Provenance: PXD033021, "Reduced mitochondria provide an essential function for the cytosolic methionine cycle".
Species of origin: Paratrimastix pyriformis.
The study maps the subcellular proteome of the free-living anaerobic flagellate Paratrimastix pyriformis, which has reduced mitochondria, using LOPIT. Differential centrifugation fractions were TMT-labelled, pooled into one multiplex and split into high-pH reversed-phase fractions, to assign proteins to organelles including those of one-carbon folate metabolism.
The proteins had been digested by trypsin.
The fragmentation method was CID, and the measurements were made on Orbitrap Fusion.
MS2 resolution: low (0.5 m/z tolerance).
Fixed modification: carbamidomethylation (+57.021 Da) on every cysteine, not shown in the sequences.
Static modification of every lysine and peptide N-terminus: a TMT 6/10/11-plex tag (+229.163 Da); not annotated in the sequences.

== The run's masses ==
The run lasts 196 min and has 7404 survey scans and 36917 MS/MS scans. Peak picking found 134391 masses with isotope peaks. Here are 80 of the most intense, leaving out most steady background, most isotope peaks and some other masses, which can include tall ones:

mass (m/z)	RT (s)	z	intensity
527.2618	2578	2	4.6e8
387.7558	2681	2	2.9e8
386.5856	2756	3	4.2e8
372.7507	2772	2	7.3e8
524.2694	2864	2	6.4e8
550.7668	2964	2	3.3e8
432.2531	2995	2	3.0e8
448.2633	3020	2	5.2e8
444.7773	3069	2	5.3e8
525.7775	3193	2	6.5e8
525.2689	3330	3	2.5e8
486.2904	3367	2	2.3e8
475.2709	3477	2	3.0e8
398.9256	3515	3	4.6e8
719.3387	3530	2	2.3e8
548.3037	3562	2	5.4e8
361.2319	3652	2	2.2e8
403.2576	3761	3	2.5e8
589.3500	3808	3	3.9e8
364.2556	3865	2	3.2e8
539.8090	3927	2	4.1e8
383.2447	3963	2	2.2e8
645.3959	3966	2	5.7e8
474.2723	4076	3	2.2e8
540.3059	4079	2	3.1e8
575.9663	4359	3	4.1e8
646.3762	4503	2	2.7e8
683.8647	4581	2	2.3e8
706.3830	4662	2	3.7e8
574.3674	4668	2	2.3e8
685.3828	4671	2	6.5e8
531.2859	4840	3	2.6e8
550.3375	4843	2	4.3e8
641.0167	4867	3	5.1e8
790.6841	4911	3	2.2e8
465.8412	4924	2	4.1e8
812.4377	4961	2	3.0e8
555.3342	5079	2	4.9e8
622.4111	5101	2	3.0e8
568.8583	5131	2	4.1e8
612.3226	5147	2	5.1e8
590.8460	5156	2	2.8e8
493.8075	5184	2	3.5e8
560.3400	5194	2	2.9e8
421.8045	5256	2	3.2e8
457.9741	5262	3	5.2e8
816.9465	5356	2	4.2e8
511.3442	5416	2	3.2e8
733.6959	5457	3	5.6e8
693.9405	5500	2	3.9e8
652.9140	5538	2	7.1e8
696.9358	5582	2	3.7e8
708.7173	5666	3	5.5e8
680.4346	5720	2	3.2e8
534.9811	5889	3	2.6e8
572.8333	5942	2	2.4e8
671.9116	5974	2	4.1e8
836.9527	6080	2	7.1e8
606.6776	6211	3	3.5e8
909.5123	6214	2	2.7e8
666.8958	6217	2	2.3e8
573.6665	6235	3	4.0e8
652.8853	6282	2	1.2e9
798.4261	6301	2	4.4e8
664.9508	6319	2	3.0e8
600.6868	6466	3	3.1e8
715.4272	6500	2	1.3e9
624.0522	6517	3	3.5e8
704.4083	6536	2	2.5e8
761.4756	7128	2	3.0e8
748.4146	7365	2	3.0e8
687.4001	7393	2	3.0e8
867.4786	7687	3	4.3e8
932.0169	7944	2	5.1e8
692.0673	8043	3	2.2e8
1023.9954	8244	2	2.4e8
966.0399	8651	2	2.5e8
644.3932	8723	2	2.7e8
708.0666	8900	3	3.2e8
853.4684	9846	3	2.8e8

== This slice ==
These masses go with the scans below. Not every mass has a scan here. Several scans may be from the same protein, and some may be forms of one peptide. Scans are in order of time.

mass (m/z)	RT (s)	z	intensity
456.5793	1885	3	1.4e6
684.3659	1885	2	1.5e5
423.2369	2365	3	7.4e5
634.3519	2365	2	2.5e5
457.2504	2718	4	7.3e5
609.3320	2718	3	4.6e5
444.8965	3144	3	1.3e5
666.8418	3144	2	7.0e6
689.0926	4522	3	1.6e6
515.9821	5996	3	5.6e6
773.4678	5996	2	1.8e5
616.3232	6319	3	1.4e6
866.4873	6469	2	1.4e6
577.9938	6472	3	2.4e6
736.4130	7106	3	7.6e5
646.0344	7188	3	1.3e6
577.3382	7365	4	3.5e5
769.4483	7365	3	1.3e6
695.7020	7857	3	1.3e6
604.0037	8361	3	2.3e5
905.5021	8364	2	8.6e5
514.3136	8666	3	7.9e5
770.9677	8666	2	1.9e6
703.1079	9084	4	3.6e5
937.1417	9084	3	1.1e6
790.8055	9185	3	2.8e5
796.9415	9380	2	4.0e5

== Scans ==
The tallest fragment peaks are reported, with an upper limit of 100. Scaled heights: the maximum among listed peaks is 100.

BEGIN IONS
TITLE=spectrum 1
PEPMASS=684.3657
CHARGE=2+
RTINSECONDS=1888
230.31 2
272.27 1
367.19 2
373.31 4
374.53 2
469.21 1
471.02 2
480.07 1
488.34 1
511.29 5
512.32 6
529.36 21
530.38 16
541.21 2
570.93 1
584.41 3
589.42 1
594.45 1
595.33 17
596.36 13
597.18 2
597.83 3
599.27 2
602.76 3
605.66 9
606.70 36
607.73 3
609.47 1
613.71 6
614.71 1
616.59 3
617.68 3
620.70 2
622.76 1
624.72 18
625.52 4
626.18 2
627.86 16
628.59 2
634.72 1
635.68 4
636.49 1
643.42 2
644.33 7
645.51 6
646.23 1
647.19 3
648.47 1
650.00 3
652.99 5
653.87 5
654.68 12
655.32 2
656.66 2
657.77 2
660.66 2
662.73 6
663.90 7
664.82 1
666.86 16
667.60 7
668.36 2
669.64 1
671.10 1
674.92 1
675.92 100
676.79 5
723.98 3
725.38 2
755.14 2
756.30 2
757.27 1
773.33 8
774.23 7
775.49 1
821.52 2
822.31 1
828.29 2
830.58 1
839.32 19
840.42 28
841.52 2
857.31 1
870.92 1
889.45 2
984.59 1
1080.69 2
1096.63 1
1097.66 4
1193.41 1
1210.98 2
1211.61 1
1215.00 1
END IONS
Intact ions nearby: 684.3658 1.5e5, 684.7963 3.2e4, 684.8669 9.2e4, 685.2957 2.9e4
Identified fragments:
529.36	y4
644.33	y5 +D
773.33	y6 +E
595.33	b3 +HLD
839.32	b5 +ED
511.29	y4-H2O
512.32	y4-NH3
821.52	b5-H2O
Suggested sequence: HLDEDTRPR
Conf.: firm, 99%

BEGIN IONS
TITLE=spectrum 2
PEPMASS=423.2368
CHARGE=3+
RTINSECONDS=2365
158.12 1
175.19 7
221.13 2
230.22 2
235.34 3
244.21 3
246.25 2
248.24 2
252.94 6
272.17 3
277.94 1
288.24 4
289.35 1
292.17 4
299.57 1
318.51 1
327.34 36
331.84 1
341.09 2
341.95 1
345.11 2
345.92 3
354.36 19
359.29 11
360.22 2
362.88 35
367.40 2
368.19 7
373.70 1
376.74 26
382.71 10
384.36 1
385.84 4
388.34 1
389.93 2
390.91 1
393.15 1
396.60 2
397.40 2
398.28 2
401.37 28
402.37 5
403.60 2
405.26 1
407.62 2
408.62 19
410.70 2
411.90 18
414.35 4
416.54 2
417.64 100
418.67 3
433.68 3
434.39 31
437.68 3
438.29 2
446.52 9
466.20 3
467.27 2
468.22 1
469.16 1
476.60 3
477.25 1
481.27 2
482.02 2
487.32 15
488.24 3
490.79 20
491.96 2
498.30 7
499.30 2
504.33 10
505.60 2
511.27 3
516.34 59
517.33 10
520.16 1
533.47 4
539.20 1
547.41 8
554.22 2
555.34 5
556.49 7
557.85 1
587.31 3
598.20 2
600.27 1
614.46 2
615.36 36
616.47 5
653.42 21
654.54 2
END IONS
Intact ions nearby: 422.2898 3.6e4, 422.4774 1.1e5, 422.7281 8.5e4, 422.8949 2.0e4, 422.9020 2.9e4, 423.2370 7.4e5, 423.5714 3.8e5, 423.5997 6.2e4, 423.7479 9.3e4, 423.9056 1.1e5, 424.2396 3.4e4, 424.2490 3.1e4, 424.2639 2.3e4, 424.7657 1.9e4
Identified fragments:
175.19	y1 +R
288.24	y2 +I
401.37	y3 +L
516.34	y4 +D
653.42	y5 +H
327.34	y5^2
359.29	b1 +E
487.32	b2 +Q
615.36	b3 +Q
376.74	b4^2 +H
434.39	b5^2 +D
490.79	b6^2 +L
547.41	b7^2 +I
446.52	y7-H2O^2
417.64	precursor-H2O^3
360.22	b1 13C
402.37	y3 13C
488.24	b2 13C
517.33	y4 13C
616.47	b3 13C
654.54	y5 13C
Suggested sequence: EQQHDLIR
Conf.: firm, 99%

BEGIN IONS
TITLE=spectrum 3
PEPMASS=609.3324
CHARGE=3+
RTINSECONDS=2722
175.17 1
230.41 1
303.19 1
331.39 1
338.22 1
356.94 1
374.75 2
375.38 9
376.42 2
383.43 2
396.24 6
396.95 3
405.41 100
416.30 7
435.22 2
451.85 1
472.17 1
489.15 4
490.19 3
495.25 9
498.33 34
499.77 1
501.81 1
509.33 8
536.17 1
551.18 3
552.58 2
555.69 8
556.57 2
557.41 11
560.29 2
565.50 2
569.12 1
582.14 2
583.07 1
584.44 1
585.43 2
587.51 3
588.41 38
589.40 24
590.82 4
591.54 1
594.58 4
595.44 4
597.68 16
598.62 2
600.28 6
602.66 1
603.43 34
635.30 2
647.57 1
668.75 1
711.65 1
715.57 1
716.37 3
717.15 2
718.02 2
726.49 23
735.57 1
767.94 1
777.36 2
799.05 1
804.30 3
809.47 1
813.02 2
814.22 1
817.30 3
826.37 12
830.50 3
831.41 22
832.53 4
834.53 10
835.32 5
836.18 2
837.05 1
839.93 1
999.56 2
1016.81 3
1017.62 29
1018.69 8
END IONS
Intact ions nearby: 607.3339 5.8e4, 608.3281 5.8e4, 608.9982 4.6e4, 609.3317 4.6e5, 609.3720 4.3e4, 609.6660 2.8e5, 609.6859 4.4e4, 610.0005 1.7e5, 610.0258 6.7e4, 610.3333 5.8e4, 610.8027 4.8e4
Identified fragments:
375.38	y3 +TVR
405.41	y6^2 +YRD
498.33	y8^2 +AD
555.69	y9^2 +D
587.51	b1 +K
716.37	b2 +E
831.41	b3 +D
416.30	b3^2
1017.62	b5 +AD
509.33	b5^2
590.82	b6^2 +Y
726.49	b8^2 +RD
826.37	b10^2 +TV
603.43	precursor-H2O^3
376.42	y3 13C
832.53	b3 13C
1018.69	b5 13C
Suggested sequence: KEDADYRDTVR
Conf.: firm, 99%

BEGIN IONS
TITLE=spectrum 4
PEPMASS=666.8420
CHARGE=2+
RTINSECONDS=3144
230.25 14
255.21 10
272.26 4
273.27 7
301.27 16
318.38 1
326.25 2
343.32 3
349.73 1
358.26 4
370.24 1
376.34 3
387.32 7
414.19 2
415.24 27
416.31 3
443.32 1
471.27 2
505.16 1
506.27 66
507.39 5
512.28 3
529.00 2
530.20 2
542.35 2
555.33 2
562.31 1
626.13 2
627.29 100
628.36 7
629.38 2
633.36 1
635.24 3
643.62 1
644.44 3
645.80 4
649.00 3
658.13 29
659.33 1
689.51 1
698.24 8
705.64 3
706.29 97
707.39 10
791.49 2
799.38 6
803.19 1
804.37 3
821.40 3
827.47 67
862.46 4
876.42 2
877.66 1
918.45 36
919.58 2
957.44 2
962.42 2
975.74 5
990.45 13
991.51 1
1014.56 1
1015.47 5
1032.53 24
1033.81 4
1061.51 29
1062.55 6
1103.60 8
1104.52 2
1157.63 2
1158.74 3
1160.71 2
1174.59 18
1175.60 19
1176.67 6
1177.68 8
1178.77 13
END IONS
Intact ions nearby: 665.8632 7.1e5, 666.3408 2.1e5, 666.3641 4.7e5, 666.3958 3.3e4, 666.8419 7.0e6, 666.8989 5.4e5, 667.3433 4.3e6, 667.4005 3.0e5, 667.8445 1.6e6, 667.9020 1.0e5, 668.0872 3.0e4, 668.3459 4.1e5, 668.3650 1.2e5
Identified fragments:
272.26	y2 +PR
343.32	y3 +A
506.27	y4 +Y
635.24	y5 +E
706.29	y6 +A
821.40	y7 +D
918.45	y8 +P
1032.53	y9 +N
301.27	b1 +A
415.24	b2 +N
512.28	b3 +P
627.29	b4 +D
698.24	b5 +A
827.47	b6 +E
990.45	b7 +Y
1061.51	b8 +A
255.21	y2-NH3
804.37	y7-NH3
1015.47	y9-NH3
273.27	a1
387.32	a2
799.38	a6
658.13	precursor-H2O^2
416.31	b2 13C
507.39	y4 13C
628.36	b4 13C
707.39	y6 13C
919.58	y8 13C
991.51	b7 13C
1062.55	b8 13C
Suggested sequence: ANPDAEYAPR
Conf.: firm, 99%

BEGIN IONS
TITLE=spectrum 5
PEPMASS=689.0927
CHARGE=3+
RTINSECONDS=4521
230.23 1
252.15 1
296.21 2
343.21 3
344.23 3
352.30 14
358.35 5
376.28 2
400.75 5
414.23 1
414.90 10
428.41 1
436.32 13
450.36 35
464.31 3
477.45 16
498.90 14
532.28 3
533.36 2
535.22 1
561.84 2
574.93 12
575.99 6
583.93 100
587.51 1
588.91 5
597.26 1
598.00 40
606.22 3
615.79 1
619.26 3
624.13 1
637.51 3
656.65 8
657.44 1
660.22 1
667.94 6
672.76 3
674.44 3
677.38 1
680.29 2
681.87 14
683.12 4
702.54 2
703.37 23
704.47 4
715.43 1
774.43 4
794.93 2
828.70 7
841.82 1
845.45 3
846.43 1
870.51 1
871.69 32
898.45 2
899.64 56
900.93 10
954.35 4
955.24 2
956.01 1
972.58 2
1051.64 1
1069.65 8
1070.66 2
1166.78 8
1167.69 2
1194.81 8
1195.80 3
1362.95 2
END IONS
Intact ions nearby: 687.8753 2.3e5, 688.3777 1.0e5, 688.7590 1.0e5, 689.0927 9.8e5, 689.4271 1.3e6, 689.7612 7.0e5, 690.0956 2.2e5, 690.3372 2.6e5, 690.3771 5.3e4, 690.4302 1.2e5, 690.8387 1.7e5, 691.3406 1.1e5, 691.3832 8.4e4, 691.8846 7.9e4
Identified fragments:
376.28	y1 +K
477.45	y2 +T
703.37	y4 +PE
352.30	y4^2
774.43	y5 +A
871.69	y6 +P
436.32	y6^2
972.58	y7 +T
1069.65	y8 +P
1166.78	y9 +P
583.93	y9^2
587.51	b1 +K
828.70	b4 +GAL
414.90	b4^2
899.64	b5 +A
450.36	b5^2
498.90	b6^2 +P
1194.81	b8 +PT
598.00	b8^2
1362.95	b10 +PA
681.87	b10^2
845.45	b13^2 +PET
574.93	y9-H2O^2
702.54	y12-H2O^2
588.91	b8-H2O^2
637.51	b9-H2O^2
683.12	precursor-H2O^3
704.47	y4 13C
1070.66	y8 13C
1167.69	y9 13C
1195.80	b8 13C
Suggested sequence: KGALAPPTPAPETK
Conf.: firm, 99%

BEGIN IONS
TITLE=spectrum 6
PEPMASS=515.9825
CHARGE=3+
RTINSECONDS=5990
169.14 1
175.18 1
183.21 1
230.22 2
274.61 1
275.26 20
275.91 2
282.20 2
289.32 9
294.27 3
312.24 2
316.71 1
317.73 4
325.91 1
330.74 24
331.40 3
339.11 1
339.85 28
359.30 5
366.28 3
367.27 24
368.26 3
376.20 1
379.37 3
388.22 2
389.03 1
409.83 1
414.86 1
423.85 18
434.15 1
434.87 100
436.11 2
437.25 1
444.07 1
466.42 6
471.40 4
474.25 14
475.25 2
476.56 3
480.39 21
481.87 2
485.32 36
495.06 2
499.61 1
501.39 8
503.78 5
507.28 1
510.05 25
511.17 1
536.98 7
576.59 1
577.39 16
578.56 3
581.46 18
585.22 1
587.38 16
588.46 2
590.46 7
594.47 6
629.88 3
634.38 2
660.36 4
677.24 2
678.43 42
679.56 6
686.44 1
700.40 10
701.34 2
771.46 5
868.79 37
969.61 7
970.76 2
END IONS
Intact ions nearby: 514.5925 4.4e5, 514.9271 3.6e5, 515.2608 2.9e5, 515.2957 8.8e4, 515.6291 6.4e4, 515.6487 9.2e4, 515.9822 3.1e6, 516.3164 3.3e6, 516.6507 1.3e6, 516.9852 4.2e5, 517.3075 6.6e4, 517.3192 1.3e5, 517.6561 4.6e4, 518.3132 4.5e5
Identified fragments:
359.30	y3 +AIR
474.25	y4 +D
587.38	y5 +L
294.27	y5^2
700.40	y6 +L
771.46	y7 +A
434.87	y8^2 +P
969.61	y9 +T
485.32	y9^2
590.46	y11^2 +PL
367.27	b1 +H
577.39	b3 +PL
289.32	b3^2
678.43	b4 +T
339.85	b4^2
423.85	b6^2 +PA
480.39	b7^2 +L
536.98	b8^2 +L
594.47	b9^2 +D
629.88	b10^2 +A
581.46	y11-H2O^2
660.36	b4-H2O
330.74	b4-H2O^2
471.40	b7-H2O^2
510.05	precursor-H2O^3
368.26	b1 13C
475.25	y4 13C
578.56	b3 13C
588.46	y5 13C
679.56	b4 13C
701.34	y6 13C
970.76	y9 13C
Suggested sequence: HPLTPALLDAIR
Conf.: firm, 99%

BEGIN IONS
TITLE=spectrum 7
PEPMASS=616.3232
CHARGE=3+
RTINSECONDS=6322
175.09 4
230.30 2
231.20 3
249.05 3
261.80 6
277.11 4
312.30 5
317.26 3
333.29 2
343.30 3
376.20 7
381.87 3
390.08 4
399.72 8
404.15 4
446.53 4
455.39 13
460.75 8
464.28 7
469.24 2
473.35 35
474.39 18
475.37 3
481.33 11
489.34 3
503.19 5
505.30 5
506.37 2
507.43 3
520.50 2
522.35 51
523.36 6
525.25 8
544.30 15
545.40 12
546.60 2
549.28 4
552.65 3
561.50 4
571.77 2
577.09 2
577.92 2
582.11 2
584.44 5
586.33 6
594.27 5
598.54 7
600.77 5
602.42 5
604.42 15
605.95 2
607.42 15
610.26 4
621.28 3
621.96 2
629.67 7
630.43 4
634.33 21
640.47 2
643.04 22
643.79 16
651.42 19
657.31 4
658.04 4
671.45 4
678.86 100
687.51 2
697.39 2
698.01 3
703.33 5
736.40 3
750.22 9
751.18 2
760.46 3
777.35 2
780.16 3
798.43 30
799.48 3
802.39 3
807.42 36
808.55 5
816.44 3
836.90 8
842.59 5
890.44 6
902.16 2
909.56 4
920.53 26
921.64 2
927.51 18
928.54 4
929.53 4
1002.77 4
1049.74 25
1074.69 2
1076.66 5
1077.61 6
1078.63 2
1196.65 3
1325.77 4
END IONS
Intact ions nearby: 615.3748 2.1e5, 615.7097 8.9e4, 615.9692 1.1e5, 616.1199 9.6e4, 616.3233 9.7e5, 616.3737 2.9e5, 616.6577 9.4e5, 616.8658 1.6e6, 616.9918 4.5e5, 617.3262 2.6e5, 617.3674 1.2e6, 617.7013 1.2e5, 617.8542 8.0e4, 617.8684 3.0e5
Identified fragments:
175.09	y1 +R
312.30	y2 +H
522.35	y4 +PI
651.42	y5 +E
798.43	y6 +F
399.72	y6^2
927.51	y7 +E
464.28	y7^2
549.28	y9^2 +GI
671.45	y11^2 +DE
343.30	b1 +L
807.42	b5
920.53	b6 +I
460.75	b6^2
1049.74	b7 +E
525.25	b7^2
1196.65	b8 +F
1325.77	b9 +E
836.90	b12^2 +PIH
505.30	y4-NH3
634.33	y5-NH3
455.39	y7-H2O^2
523.36	y4 13C
799.48	y6 13C
808.55	b5 13C
921.64	b6 13C
928.54	y7 13C
Suggested sequence: LYDEGIEFEPIHR
Conf.: firm, 99%

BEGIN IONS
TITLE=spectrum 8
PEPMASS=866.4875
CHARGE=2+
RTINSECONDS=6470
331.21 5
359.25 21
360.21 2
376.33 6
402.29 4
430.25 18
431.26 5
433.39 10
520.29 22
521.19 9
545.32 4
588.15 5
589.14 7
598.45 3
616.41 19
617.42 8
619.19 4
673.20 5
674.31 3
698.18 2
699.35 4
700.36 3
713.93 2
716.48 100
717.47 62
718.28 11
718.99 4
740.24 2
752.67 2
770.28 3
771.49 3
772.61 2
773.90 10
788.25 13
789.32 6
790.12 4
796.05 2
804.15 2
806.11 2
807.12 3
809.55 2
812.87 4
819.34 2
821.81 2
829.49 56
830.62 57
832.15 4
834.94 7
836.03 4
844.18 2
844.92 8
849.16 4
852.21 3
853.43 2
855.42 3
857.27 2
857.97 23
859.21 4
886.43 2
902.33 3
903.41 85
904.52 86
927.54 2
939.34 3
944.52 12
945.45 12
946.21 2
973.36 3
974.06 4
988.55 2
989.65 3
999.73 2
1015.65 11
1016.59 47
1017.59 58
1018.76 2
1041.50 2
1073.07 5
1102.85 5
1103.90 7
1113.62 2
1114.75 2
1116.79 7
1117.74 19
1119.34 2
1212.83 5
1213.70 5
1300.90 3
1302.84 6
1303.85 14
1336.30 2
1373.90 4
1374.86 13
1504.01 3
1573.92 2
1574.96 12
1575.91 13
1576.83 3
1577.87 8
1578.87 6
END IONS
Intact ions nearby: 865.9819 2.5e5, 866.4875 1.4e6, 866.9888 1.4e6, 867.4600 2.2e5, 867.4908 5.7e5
Identified fragments:
376.33	y1 +K
433.39	y2 +G
520.29	y3 +S
716.48	y5 +PV
829.49	y6 +I
944.52	y7 +D
1015.65	y8 +A
1116.79	y9 +T
1302.84	y10 +W
1373.90	y11 +A
359.25	b1 +E
430.25	b2 +A
616.41	b3 +W
788.25	b5 +TA
903.41	b6 +D
1016.59	b7 +I
1113.62	b8 +P
1212.83	b9 +V
927.54	y7-NH3
598.45	b3-H2O
331.21	a1
402.29	a2
360.21	b1 13C
431.26	b2 13C
521.19	y3 13C
617.42	b3 13C
789.32	b5 13C
1213.70	b9 13C
Suggested sequence: EAWTADIPVSGK
Conf.: firm, 99%

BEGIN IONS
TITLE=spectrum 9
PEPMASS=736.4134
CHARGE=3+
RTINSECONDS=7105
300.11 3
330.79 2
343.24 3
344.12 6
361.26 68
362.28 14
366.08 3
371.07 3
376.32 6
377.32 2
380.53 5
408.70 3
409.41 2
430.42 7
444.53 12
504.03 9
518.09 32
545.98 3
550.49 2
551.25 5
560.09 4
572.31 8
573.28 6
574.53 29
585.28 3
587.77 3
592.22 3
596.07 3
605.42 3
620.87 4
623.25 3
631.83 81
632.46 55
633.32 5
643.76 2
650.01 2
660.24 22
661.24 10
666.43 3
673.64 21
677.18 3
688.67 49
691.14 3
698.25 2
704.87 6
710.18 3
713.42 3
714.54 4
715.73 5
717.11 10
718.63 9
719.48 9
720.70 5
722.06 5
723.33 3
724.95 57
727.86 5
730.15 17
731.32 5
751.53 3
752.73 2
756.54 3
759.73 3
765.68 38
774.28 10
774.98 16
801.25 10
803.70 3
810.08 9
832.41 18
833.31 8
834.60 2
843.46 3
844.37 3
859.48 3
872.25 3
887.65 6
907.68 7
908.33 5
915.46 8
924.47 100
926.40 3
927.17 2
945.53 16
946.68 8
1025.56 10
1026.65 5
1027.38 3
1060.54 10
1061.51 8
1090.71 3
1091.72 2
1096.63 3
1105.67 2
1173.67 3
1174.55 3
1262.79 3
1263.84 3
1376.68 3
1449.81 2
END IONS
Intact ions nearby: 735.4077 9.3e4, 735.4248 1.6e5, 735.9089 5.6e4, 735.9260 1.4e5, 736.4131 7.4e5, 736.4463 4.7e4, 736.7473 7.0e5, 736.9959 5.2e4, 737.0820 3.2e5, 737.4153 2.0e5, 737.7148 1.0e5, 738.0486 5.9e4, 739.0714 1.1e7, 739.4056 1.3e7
Identified fragments:
361.26	y2 +WR
660.24	y5 +PSD
832.41	y7 +TA
945.53	y8 +L
1060.54	y9 +D
1173.67	y10 +L
724.95	y13^2 +GAF
887.65	b5
444.53	b5^2
518.09	b6^2 +F
574.53	b7^2 +L
1262.79	b8 +D
631.83	b8^2
688.67	b9^2 +L
774.28	b11^2 +TA
924.47	b14^2 +PSD
343.24	y2-H2O
730.15	b10-H2O^2
765.68	b11-H2O^2
362.28	y2 13C
661.24	y5 13C
833.31	y7 13C
946.68	y8 13C
1061.51	y9 13C
1263.84	b8 13C
Suggested sequence: KTAGAFLDLTAPSDWR
Conf.: firm, 99%

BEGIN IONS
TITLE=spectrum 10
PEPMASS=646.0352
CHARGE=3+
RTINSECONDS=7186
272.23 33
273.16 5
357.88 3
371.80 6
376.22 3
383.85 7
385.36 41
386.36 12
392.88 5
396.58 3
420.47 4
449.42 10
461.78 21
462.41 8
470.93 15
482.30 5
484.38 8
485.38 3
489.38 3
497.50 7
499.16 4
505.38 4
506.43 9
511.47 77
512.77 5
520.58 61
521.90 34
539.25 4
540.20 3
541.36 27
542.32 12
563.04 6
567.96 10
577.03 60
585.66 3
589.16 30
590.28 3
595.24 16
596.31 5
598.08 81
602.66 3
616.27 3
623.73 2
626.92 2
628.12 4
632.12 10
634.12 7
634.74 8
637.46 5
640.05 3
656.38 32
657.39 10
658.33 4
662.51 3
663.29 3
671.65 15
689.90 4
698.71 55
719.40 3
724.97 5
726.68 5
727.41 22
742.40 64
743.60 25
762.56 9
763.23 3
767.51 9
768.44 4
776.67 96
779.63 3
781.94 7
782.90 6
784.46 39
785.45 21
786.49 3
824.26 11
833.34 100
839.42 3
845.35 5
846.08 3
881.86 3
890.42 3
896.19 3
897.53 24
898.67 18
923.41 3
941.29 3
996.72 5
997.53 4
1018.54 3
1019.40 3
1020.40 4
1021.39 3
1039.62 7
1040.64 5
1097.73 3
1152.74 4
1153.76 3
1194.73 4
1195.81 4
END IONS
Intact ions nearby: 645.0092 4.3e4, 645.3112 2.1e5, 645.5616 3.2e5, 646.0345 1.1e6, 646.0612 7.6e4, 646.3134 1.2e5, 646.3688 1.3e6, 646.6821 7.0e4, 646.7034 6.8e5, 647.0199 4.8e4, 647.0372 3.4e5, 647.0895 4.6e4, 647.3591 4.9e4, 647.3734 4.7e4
Identified fragments:
272.23	y2 +PR
385.36	y3 +L
484.38	y4 +V
541.36	y5 +G
656.38	y6 +N[Deamidated]
784.46	y7 +Q
897.53	y8 +I
449.42	y8^2
1097.73	y10 +TV
1194.73	y11 +P
598.08	y11^2
671.65	y12^2 +F
482.30	b2 +HD
595.24	b3 +L
742.40	b4 +F
839.42	b5 +P
470.93	b6^2 +T
1039.62	b7 +V
520.58	b7^2
1152.74	b8 +I
577.03	b8^2
698.71	b10^2 +QN[Deamidated]
776.67	b12^2 +GV
833.34	b13^2 +L
511.47	b7-H2O^2
567.96	b8-H2O^2
632.12	b9-H2O^2
767.51	b12-H2O^2 or y7-NH3
386.36	y3 13C
485.38	y4 13C
542.32	y5 13C
596.31	b3 13C
657.39	y6 13C
898.67	y8 13C
1040.64	b7 13C
1153.76	b8 13C
1195.81	y11 13C
Suggested sequence: HDLFPTVIQN[Deamidated]GVLPR
Conf.: firm, 98%

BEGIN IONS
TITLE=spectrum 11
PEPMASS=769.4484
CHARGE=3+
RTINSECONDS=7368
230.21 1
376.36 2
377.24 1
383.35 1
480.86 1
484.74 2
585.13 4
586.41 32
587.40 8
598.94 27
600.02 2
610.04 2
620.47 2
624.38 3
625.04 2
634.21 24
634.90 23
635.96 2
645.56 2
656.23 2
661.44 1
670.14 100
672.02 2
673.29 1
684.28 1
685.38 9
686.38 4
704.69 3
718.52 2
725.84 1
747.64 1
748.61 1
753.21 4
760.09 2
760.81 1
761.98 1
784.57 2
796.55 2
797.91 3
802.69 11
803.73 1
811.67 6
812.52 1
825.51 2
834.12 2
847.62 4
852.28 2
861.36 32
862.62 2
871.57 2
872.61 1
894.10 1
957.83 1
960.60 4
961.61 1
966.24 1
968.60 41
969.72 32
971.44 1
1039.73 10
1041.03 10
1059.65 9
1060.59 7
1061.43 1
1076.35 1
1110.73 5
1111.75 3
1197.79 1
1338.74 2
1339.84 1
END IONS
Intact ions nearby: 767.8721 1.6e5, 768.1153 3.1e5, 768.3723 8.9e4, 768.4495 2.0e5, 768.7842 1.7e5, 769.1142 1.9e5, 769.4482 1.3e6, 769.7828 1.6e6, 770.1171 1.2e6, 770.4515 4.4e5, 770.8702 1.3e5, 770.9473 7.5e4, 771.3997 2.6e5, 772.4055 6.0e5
Identified fragments:
586.41	y3 +PLK
685.38	y4 +V
968.60	y7 +PSV
1039.73	y8 +A
1110.73	y9 +A
624.38	y10^2 +H
847.62	b4
960.60	b5 +L
1059.65	b6 +V
598.94	b7^2 +H
634.21	b8^2 +A
670.14	b9^2 +A
811.67	b12^2 +PSV
861.36	b13^2 +V
802.69	b12-H2O^2
587.40	y3 13C
686.38	y4 13C
961.61	b5 13C
969.72	y7 13C
1060.59	b6 13C
1111.75	y9 13C
Suggested sequence: YYQYLVHAAPSVVPLK
Conf.: firm, 99%

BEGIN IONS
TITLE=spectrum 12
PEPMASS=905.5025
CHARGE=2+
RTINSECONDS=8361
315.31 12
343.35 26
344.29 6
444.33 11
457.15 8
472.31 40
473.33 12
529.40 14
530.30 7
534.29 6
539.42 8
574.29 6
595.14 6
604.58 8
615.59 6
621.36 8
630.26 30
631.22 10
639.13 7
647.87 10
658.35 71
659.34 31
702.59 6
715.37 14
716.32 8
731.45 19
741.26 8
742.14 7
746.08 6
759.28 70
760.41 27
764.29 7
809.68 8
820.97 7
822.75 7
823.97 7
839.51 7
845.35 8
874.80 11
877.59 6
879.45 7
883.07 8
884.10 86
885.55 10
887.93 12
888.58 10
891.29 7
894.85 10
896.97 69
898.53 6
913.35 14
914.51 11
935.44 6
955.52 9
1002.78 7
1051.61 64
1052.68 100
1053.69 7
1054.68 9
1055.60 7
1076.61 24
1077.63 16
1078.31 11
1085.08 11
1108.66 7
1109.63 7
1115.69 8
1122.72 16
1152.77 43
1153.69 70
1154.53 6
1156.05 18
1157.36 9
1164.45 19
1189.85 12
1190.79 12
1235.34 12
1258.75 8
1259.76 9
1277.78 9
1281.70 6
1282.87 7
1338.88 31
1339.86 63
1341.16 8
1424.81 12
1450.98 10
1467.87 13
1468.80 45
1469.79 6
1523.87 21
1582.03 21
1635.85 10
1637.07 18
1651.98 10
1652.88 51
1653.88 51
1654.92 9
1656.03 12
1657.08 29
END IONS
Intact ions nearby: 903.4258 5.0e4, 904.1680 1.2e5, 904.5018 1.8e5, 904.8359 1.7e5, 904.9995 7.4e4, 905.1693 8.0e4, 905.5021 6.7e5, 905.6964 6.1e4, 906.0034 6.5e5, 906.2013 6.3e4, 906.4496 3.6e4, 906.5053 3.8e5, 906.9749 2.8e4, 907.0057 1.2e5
Identified fragments:
534.29	y4
621.36	y5 +S
1051.61	y9
1152.77	y10 +T
1281.70	y11 +E
1338.88	y12 +G
1467.87	y13 +E
343.35	b1 +L
472.31	b2 +E
529.40	b3 +G
658.35	b4 +E
759.28	b5 +T
913.35	b7 +PG
1076.61	b8 +Y
1189.85	b9 +L
1635.85	b13
879.45	y7-H2O
741.26	b5-H2O
839.51	b6-NH3
1258.75	b10-H2O
315.31	a1
444.33	a2
630.26	a4
731.45	a5
885.55	a7
473.33	b2 13C
659.34	b4 13C
760.41	b5 13C
1077.63	b8 13C
Suggested sequence: LEGETPGYLSFVLR
Conf.: firm, 99%

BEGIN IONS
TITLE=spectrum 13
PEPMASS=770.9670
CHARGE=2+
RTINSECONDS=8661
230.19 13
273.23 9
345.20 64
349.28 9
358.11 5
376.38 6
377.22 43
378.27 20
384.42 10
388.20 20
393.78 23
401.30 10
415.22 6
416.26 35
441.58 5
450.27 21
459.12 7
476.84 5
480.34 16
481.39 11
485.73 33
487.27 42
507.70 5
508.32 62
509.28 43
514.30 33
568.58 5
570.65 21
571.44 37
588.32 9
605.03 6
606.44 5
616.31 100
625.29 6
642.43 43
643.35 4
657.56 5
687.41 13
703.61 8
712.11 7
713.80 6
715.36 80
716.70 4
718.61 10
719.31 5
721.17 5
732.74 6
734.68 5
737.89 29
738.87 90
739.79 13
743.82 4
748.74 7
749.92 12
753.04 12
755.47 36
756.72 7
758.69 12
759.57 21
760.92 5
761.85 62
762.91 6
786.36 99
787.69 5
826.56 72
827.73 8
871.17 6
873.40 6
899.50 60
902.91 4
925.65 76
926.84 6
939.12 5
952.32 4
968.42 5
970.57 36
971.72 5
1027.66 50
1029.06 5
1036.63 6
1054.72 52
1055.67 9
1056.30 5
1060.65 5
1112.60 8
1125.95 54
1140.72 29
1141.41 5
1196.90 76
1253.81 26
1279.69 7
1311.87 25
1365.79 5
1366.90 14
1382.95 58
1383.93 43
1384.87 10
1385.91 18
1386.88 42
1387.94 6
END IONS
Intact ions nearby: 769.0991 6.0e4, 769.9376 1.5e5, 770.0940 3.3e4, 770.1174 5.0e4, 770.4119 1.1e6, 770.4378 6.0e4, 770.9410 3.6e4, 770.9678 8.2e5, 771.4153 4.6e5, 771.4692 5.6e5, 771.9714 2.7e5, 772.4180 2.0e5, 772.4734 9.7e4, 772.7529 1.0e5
Identified fragments:
401.30	y3 +LLR
514.30	y4 +I
571.44	y5 +G
642.43	y6 +A
755.47	y7 +I
826.56	y8 +A
925.65	y9 +V
1054.72	y10 +E
1196.90	y12 +AA
345.20	b1 +D
416.26	b2 +A
487.27	b3 +A
616.31	b4 +E
715.36	b5 +V
786.36	b6 +A
899.50	b7 +I
970.57	b8 +A
1027.66	b9 +G
1140.72	b10 +I
1253.81	b11 +L
1366.90	b12 +L
1036.63	y10-H2O
388.20	a2
588.32	a4
687.41	a5
761.85	precursor-H2O^2
643.35	y6 13C
827.73	y8 13C
926.84	y9 13C
971.72	b8 13C
1055.67	y10 13C
Suggested sequence: DAAEVAIAGILLR
Conf.: firm, 99%

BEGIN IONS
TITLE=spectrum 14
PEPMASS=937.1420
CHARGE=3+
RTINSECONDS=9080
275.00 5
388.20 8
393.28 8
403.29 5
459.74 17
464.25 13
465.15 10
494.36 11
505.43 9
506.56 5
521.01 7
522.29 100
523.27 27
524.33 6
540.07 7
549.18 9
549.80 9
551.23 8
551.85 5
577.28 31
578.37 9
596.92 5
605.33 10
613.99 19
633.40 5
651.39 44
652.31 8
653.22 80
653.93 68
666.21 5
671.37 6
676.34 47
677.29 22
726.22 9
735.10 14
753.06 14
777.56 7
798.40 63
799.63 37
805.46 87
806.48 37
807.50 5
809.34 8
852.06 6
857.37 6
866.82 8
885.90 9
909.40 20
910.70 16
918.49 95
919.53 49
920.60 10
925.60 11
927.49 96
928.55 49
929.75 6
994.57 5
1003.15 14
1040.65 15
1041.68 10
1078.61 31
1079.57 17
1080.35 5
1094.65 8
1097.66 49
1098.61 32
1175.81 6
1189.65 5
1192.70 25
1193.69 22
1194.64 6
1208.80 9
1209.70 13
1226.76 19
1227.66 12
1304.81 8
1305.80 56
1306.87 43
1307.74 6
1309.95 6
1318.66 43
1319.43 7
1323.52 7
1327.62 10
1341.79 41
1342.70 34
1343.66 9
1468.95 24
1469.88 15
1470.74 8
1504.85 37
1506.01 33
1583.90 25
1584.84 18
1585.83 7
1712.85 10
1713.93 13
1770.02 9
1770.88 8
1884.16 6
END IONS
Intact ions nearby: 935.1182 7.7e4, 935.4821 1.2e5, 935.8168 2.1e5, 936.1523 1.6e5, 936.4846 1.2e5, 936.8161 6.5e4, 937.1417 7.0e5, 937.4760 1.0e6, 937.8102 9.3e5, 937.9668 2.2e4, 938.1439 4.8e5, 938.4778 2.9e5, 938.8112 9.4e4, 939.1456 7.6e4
Compared with scan 7, this peptide measures about 962.46 Da heavier. The peaks in common include scan 7's y4, y5, y6, y7 and y11^2. Shifted by that mass: that scan's b1 to 1305.80 (b9 here), b5 to 1770.02 (b13 here).
Identified fragments:
522.29	y4
651.39	y5 +E
798.40	y6 +F
927.49	y7 +E
1040.65	y8 +I
521.01	y8^2
1097.66	y9 +G
1226.76	y10 +E
613.99	y10^2
1341.79	y11 +D
671.37	y11^2
1504.85	y12 +Y
753.06	y12^2
809.34	y13^2 +L
866.82	y14^2 +N
1003.15	y16^2 +IC
393.28	b1 +Y
464.25	b2 +A
577.28	b3 +L
676.34	b4 +V
805.46	b5 +E
918.49	b6 +I
1078.61	b7 +C
1192.70	b8 +N
1305.80	b9 +L
1468.95	b10 +Y
735.10	b10^2
1583.90	b11 +D
1712.85	b12 +E
1770.02	b13 +G
885.90	b13^2
505.43	y4-NH3
633.40	y5-H2O
909.40	y7-H2O
549.18	y9^2 or a3
523.27	y4 13C
578.37	b3 13C
652.31	y5 13C
677.29	b4 13C
806.48	b5 13C
919.53	b6 13C
928.55	y7 13C
1041.68	y8 13C
1079.57	b7 13C
1098.61	y9 13C
1193.69	b8 13C
1227.66	y10 13C
1306.87	b9 13C
1342.70	y11 13C
1469.88	b10 13C
1506.01	y12 13C
1584.84	b11 13C
1770.88	b13 13C
Suggested sequence: YALVEICNLYDEGIEFEPIHR
Conf.: firm, 99%

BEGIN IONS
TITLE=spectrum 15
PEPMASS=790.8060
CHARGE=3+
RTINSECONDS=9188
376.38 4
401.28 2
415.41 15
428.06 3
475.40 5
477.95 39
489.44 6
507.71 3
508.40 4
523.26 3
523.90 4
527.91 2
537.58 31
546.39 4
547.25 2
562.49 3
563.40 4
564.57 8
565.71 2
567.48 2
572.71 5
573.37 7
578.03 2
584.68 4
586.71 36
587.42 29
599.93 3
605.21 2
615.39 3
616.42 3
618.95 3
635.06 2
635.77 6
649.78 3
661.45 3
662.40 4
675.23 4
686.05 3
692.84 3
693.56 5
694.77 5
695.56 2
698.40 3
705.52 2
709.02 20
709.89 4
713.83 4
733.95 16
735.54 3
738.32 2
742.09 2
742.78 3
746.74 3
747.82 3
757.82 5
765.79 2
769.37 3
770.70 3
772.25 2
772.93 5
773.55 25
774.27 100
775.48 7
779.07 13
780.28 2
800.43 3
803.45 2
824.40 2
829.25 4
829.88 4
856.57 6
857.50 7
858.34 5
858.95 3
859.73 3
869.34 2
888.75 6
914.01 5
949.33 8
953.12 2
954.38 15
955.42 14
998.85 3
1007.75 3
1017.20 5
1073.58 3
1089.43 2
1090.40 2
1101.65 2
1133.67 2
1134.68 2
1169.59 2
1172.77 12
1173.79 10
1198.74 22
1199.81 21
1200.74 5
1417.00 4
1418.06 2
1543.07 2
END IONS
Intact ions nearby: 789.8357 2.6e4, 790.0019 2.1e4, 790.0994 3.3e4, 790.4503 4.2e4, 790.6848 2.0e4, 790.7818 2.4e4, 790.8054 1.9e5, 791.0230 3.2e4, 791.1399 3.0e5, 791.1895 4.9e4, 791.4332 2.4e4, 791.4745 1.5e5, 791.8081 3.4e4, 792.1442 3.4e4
Identified fragments:
661.45	y5
857.50	y7 +PV
954.38	y8 +P
477.95	y8^2
1101.65	y9 +F
1198.74	y10 +P
599.93	y10^2
587.42	b1 +K
415.41	b3^2 +LE
537.58	b5^2 +PF
1172.77	b6 +V
586.71	b6^2
1417.00	b8 +PF
709.02	b8^2
858.34	y7 13C
1173.79	b6 13C
1418.06	b8 13C
Suggested sequence: KLEPFVPFPPVPEFLR
Conf.: firm, 99%

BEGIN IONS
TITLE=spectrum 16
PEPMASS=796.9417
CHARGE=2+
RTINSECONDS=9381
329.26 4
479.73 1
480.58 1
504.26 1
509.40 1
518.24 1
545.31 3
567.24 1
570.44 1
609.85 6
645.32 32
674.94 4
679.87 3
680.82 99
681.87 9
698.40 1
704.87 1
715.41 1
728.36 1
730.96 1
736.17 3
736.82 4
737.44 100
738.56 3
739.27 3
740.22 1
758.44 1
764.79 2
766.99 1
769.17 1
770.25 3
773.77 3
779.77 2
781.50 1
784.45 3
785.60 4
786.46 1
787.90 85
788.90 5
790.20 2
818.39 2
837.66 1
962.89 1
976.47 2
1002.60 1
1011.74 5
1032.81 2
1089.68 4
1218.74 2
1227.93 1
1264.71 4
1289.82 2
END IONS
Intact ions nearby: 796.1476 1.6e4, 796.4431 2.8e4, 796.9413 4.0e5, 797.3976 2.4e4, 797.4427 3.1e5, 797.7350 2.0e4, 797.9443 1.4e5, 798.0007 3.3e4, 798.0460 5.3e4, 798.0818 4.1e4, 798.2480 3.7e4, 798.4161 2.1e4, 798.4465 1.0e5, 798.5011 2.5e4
Identified fragments:
504.26	y5
1264.71	y13
329.26	b1 +V
818.39	b6
976.47	b8 +SA
1089.68	b9 +I
1218.74	b10 +E
787.90	precursor-H2O^2
Suggested sequence: VPASAYSAIEAALT
Conf.: good, 90%

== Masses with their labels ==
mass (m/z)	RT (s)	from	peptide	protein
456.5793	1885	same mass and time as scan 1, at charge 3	HLDEDTRPR	F-box domain-containing protein (A0ABQ8UV29)
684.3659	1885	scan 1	HLDEDTRPR	F-box domain-containing protein (A0ABQ8UV29)
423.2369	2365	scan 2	EQQHDLIR	F-box domain-containing protein (A0ABQ8UV29)
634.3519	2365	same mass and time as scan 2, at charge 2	EQQHDLIR	F-box domain-containing protein (A0ABQ8UV29)
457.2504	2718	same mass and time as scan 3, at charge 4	KEDADYRDTVR	F-box domain-containing protein (A0ABQ8UV29)
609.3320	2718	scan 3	KEDADYRDTVR	F-box domain-containing protein (A0ABQ8UV29)
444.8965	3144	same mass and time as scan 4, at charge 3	ANPDAEYAPR	F-box domain-containing protein (A0ABQ8UV29)
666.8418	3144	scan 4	ANPDAEYAPR	F-box domain-containing protein (A0ABQ8UV29)
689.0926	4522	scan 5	KGALAPPTPAPETK	F-box domain-containing protein (A0ABQ8UV29)
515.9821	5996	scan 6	HPLTPALLDAIR	Scavenger mRNA decapping enzyme (A0ABQ8UPB1)
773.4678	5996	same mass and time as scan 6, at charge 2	HPLTPALLDAIR	Scavenger mRNA decapping enzyme (A0ABQ8UPB1)
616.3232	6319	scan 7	LYDEGIEFEPIHR	Bifunctional protein FolD (A0ABQ8UHG2)
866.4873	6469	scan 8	EAWTADIPVSGK	Phosphoenolpyruvate synthase (A0ABQ8UKY7)
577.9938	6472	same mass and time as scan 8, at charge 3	EAWTADIPVSGK	Phosphoenolpyruvate synthase (A0ABQ8UKY7)
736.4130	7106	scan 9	KTAGAFLDLTAPSDWR	F-box domain-containing protein (A0ABQ8UV29)
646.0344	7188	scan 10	HDLFPTVIQN[Deamidated]GVLPR	Bifunctional protein FolD (A0ABQ8UHG2)
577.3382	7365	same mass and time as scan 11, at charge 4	YYQYLVHAAPSVVPLK	Scavenger mRNA decapping enzyme (A0ABQ8UPB1)
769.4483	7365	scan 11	YYQYLVHAAPSVVPLK	Scavenger mRNA decapping enzyme (A0ABQ8UPB1)
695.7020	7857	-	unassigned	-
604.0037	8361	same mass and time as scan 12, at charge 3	LEGETPGYLSFVLR	F-box domain-containing protein (A0ABQ8UV29)
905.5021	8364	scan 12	LEGETPGYLSFVLR	F-box domain-containing protein (A0ABQ8UV29)
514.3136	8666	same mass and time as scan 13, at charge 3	DAAEVAIAGILLR	Phosphoenolpyruvate synthase (A0ABQ8UKY7)
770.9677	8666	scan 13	DAAEVAIAGILLR	Phosphoenolpyruvate synthase (A0ABQ8UKY7)
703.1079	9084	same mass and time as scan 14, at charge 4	YALVEICNLYDEGIEFEPIHR	Bifunctional protein FolD (A0ABQ8UHG2)
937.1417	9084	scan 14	YALVEICNLYDEGIEFEPIHR	Bifunctional protein FolD (A0ABQ8UHG2)
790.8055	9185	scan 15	KLEPFVPFPPVPEFLR	F-box domain-containing protein (A0ABQ8UV29)
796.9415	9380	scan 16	VPASAYSAIEAALT	Bifunctional protein FolD (A0ABQ8UHG2)

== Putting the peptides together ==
- Scans 1, 2, 3, 4, 5, 9, 12 and 15: 8 peptides of F-box domain-containing protein (PAPYR_180, A0ABQ8UV29). These scans cover residues 120-135, 334-342, 347-360, 625-634, 1010-1020, 1090-1097, 1281-1296 and 1607-1620 of its 2079 residues.
- Scans 6 and 11: 2 peptides of Scavenger mRNA decapping enzyme (PAPYR_3683, A0ABQ8UPB1). These scans cover residues 101-116 and 314-325 of its 330 residues.
- Scans 7, 10, 14 and 16: 4 peptides of Bifunctional protein FolD (PAPYR_7243, A0ABQ8UHG2). These scans cover residues 205-218, 281-301 and 420-434 of its 457 residues.
- Scans 8 and 13: 2 peptides of Phosphoenolpyruvate synthase (PAPYR_4885, A0ABQ8UKY7). These scans cover residues 1241-1253 and 1384-1395 of its 1858 residues.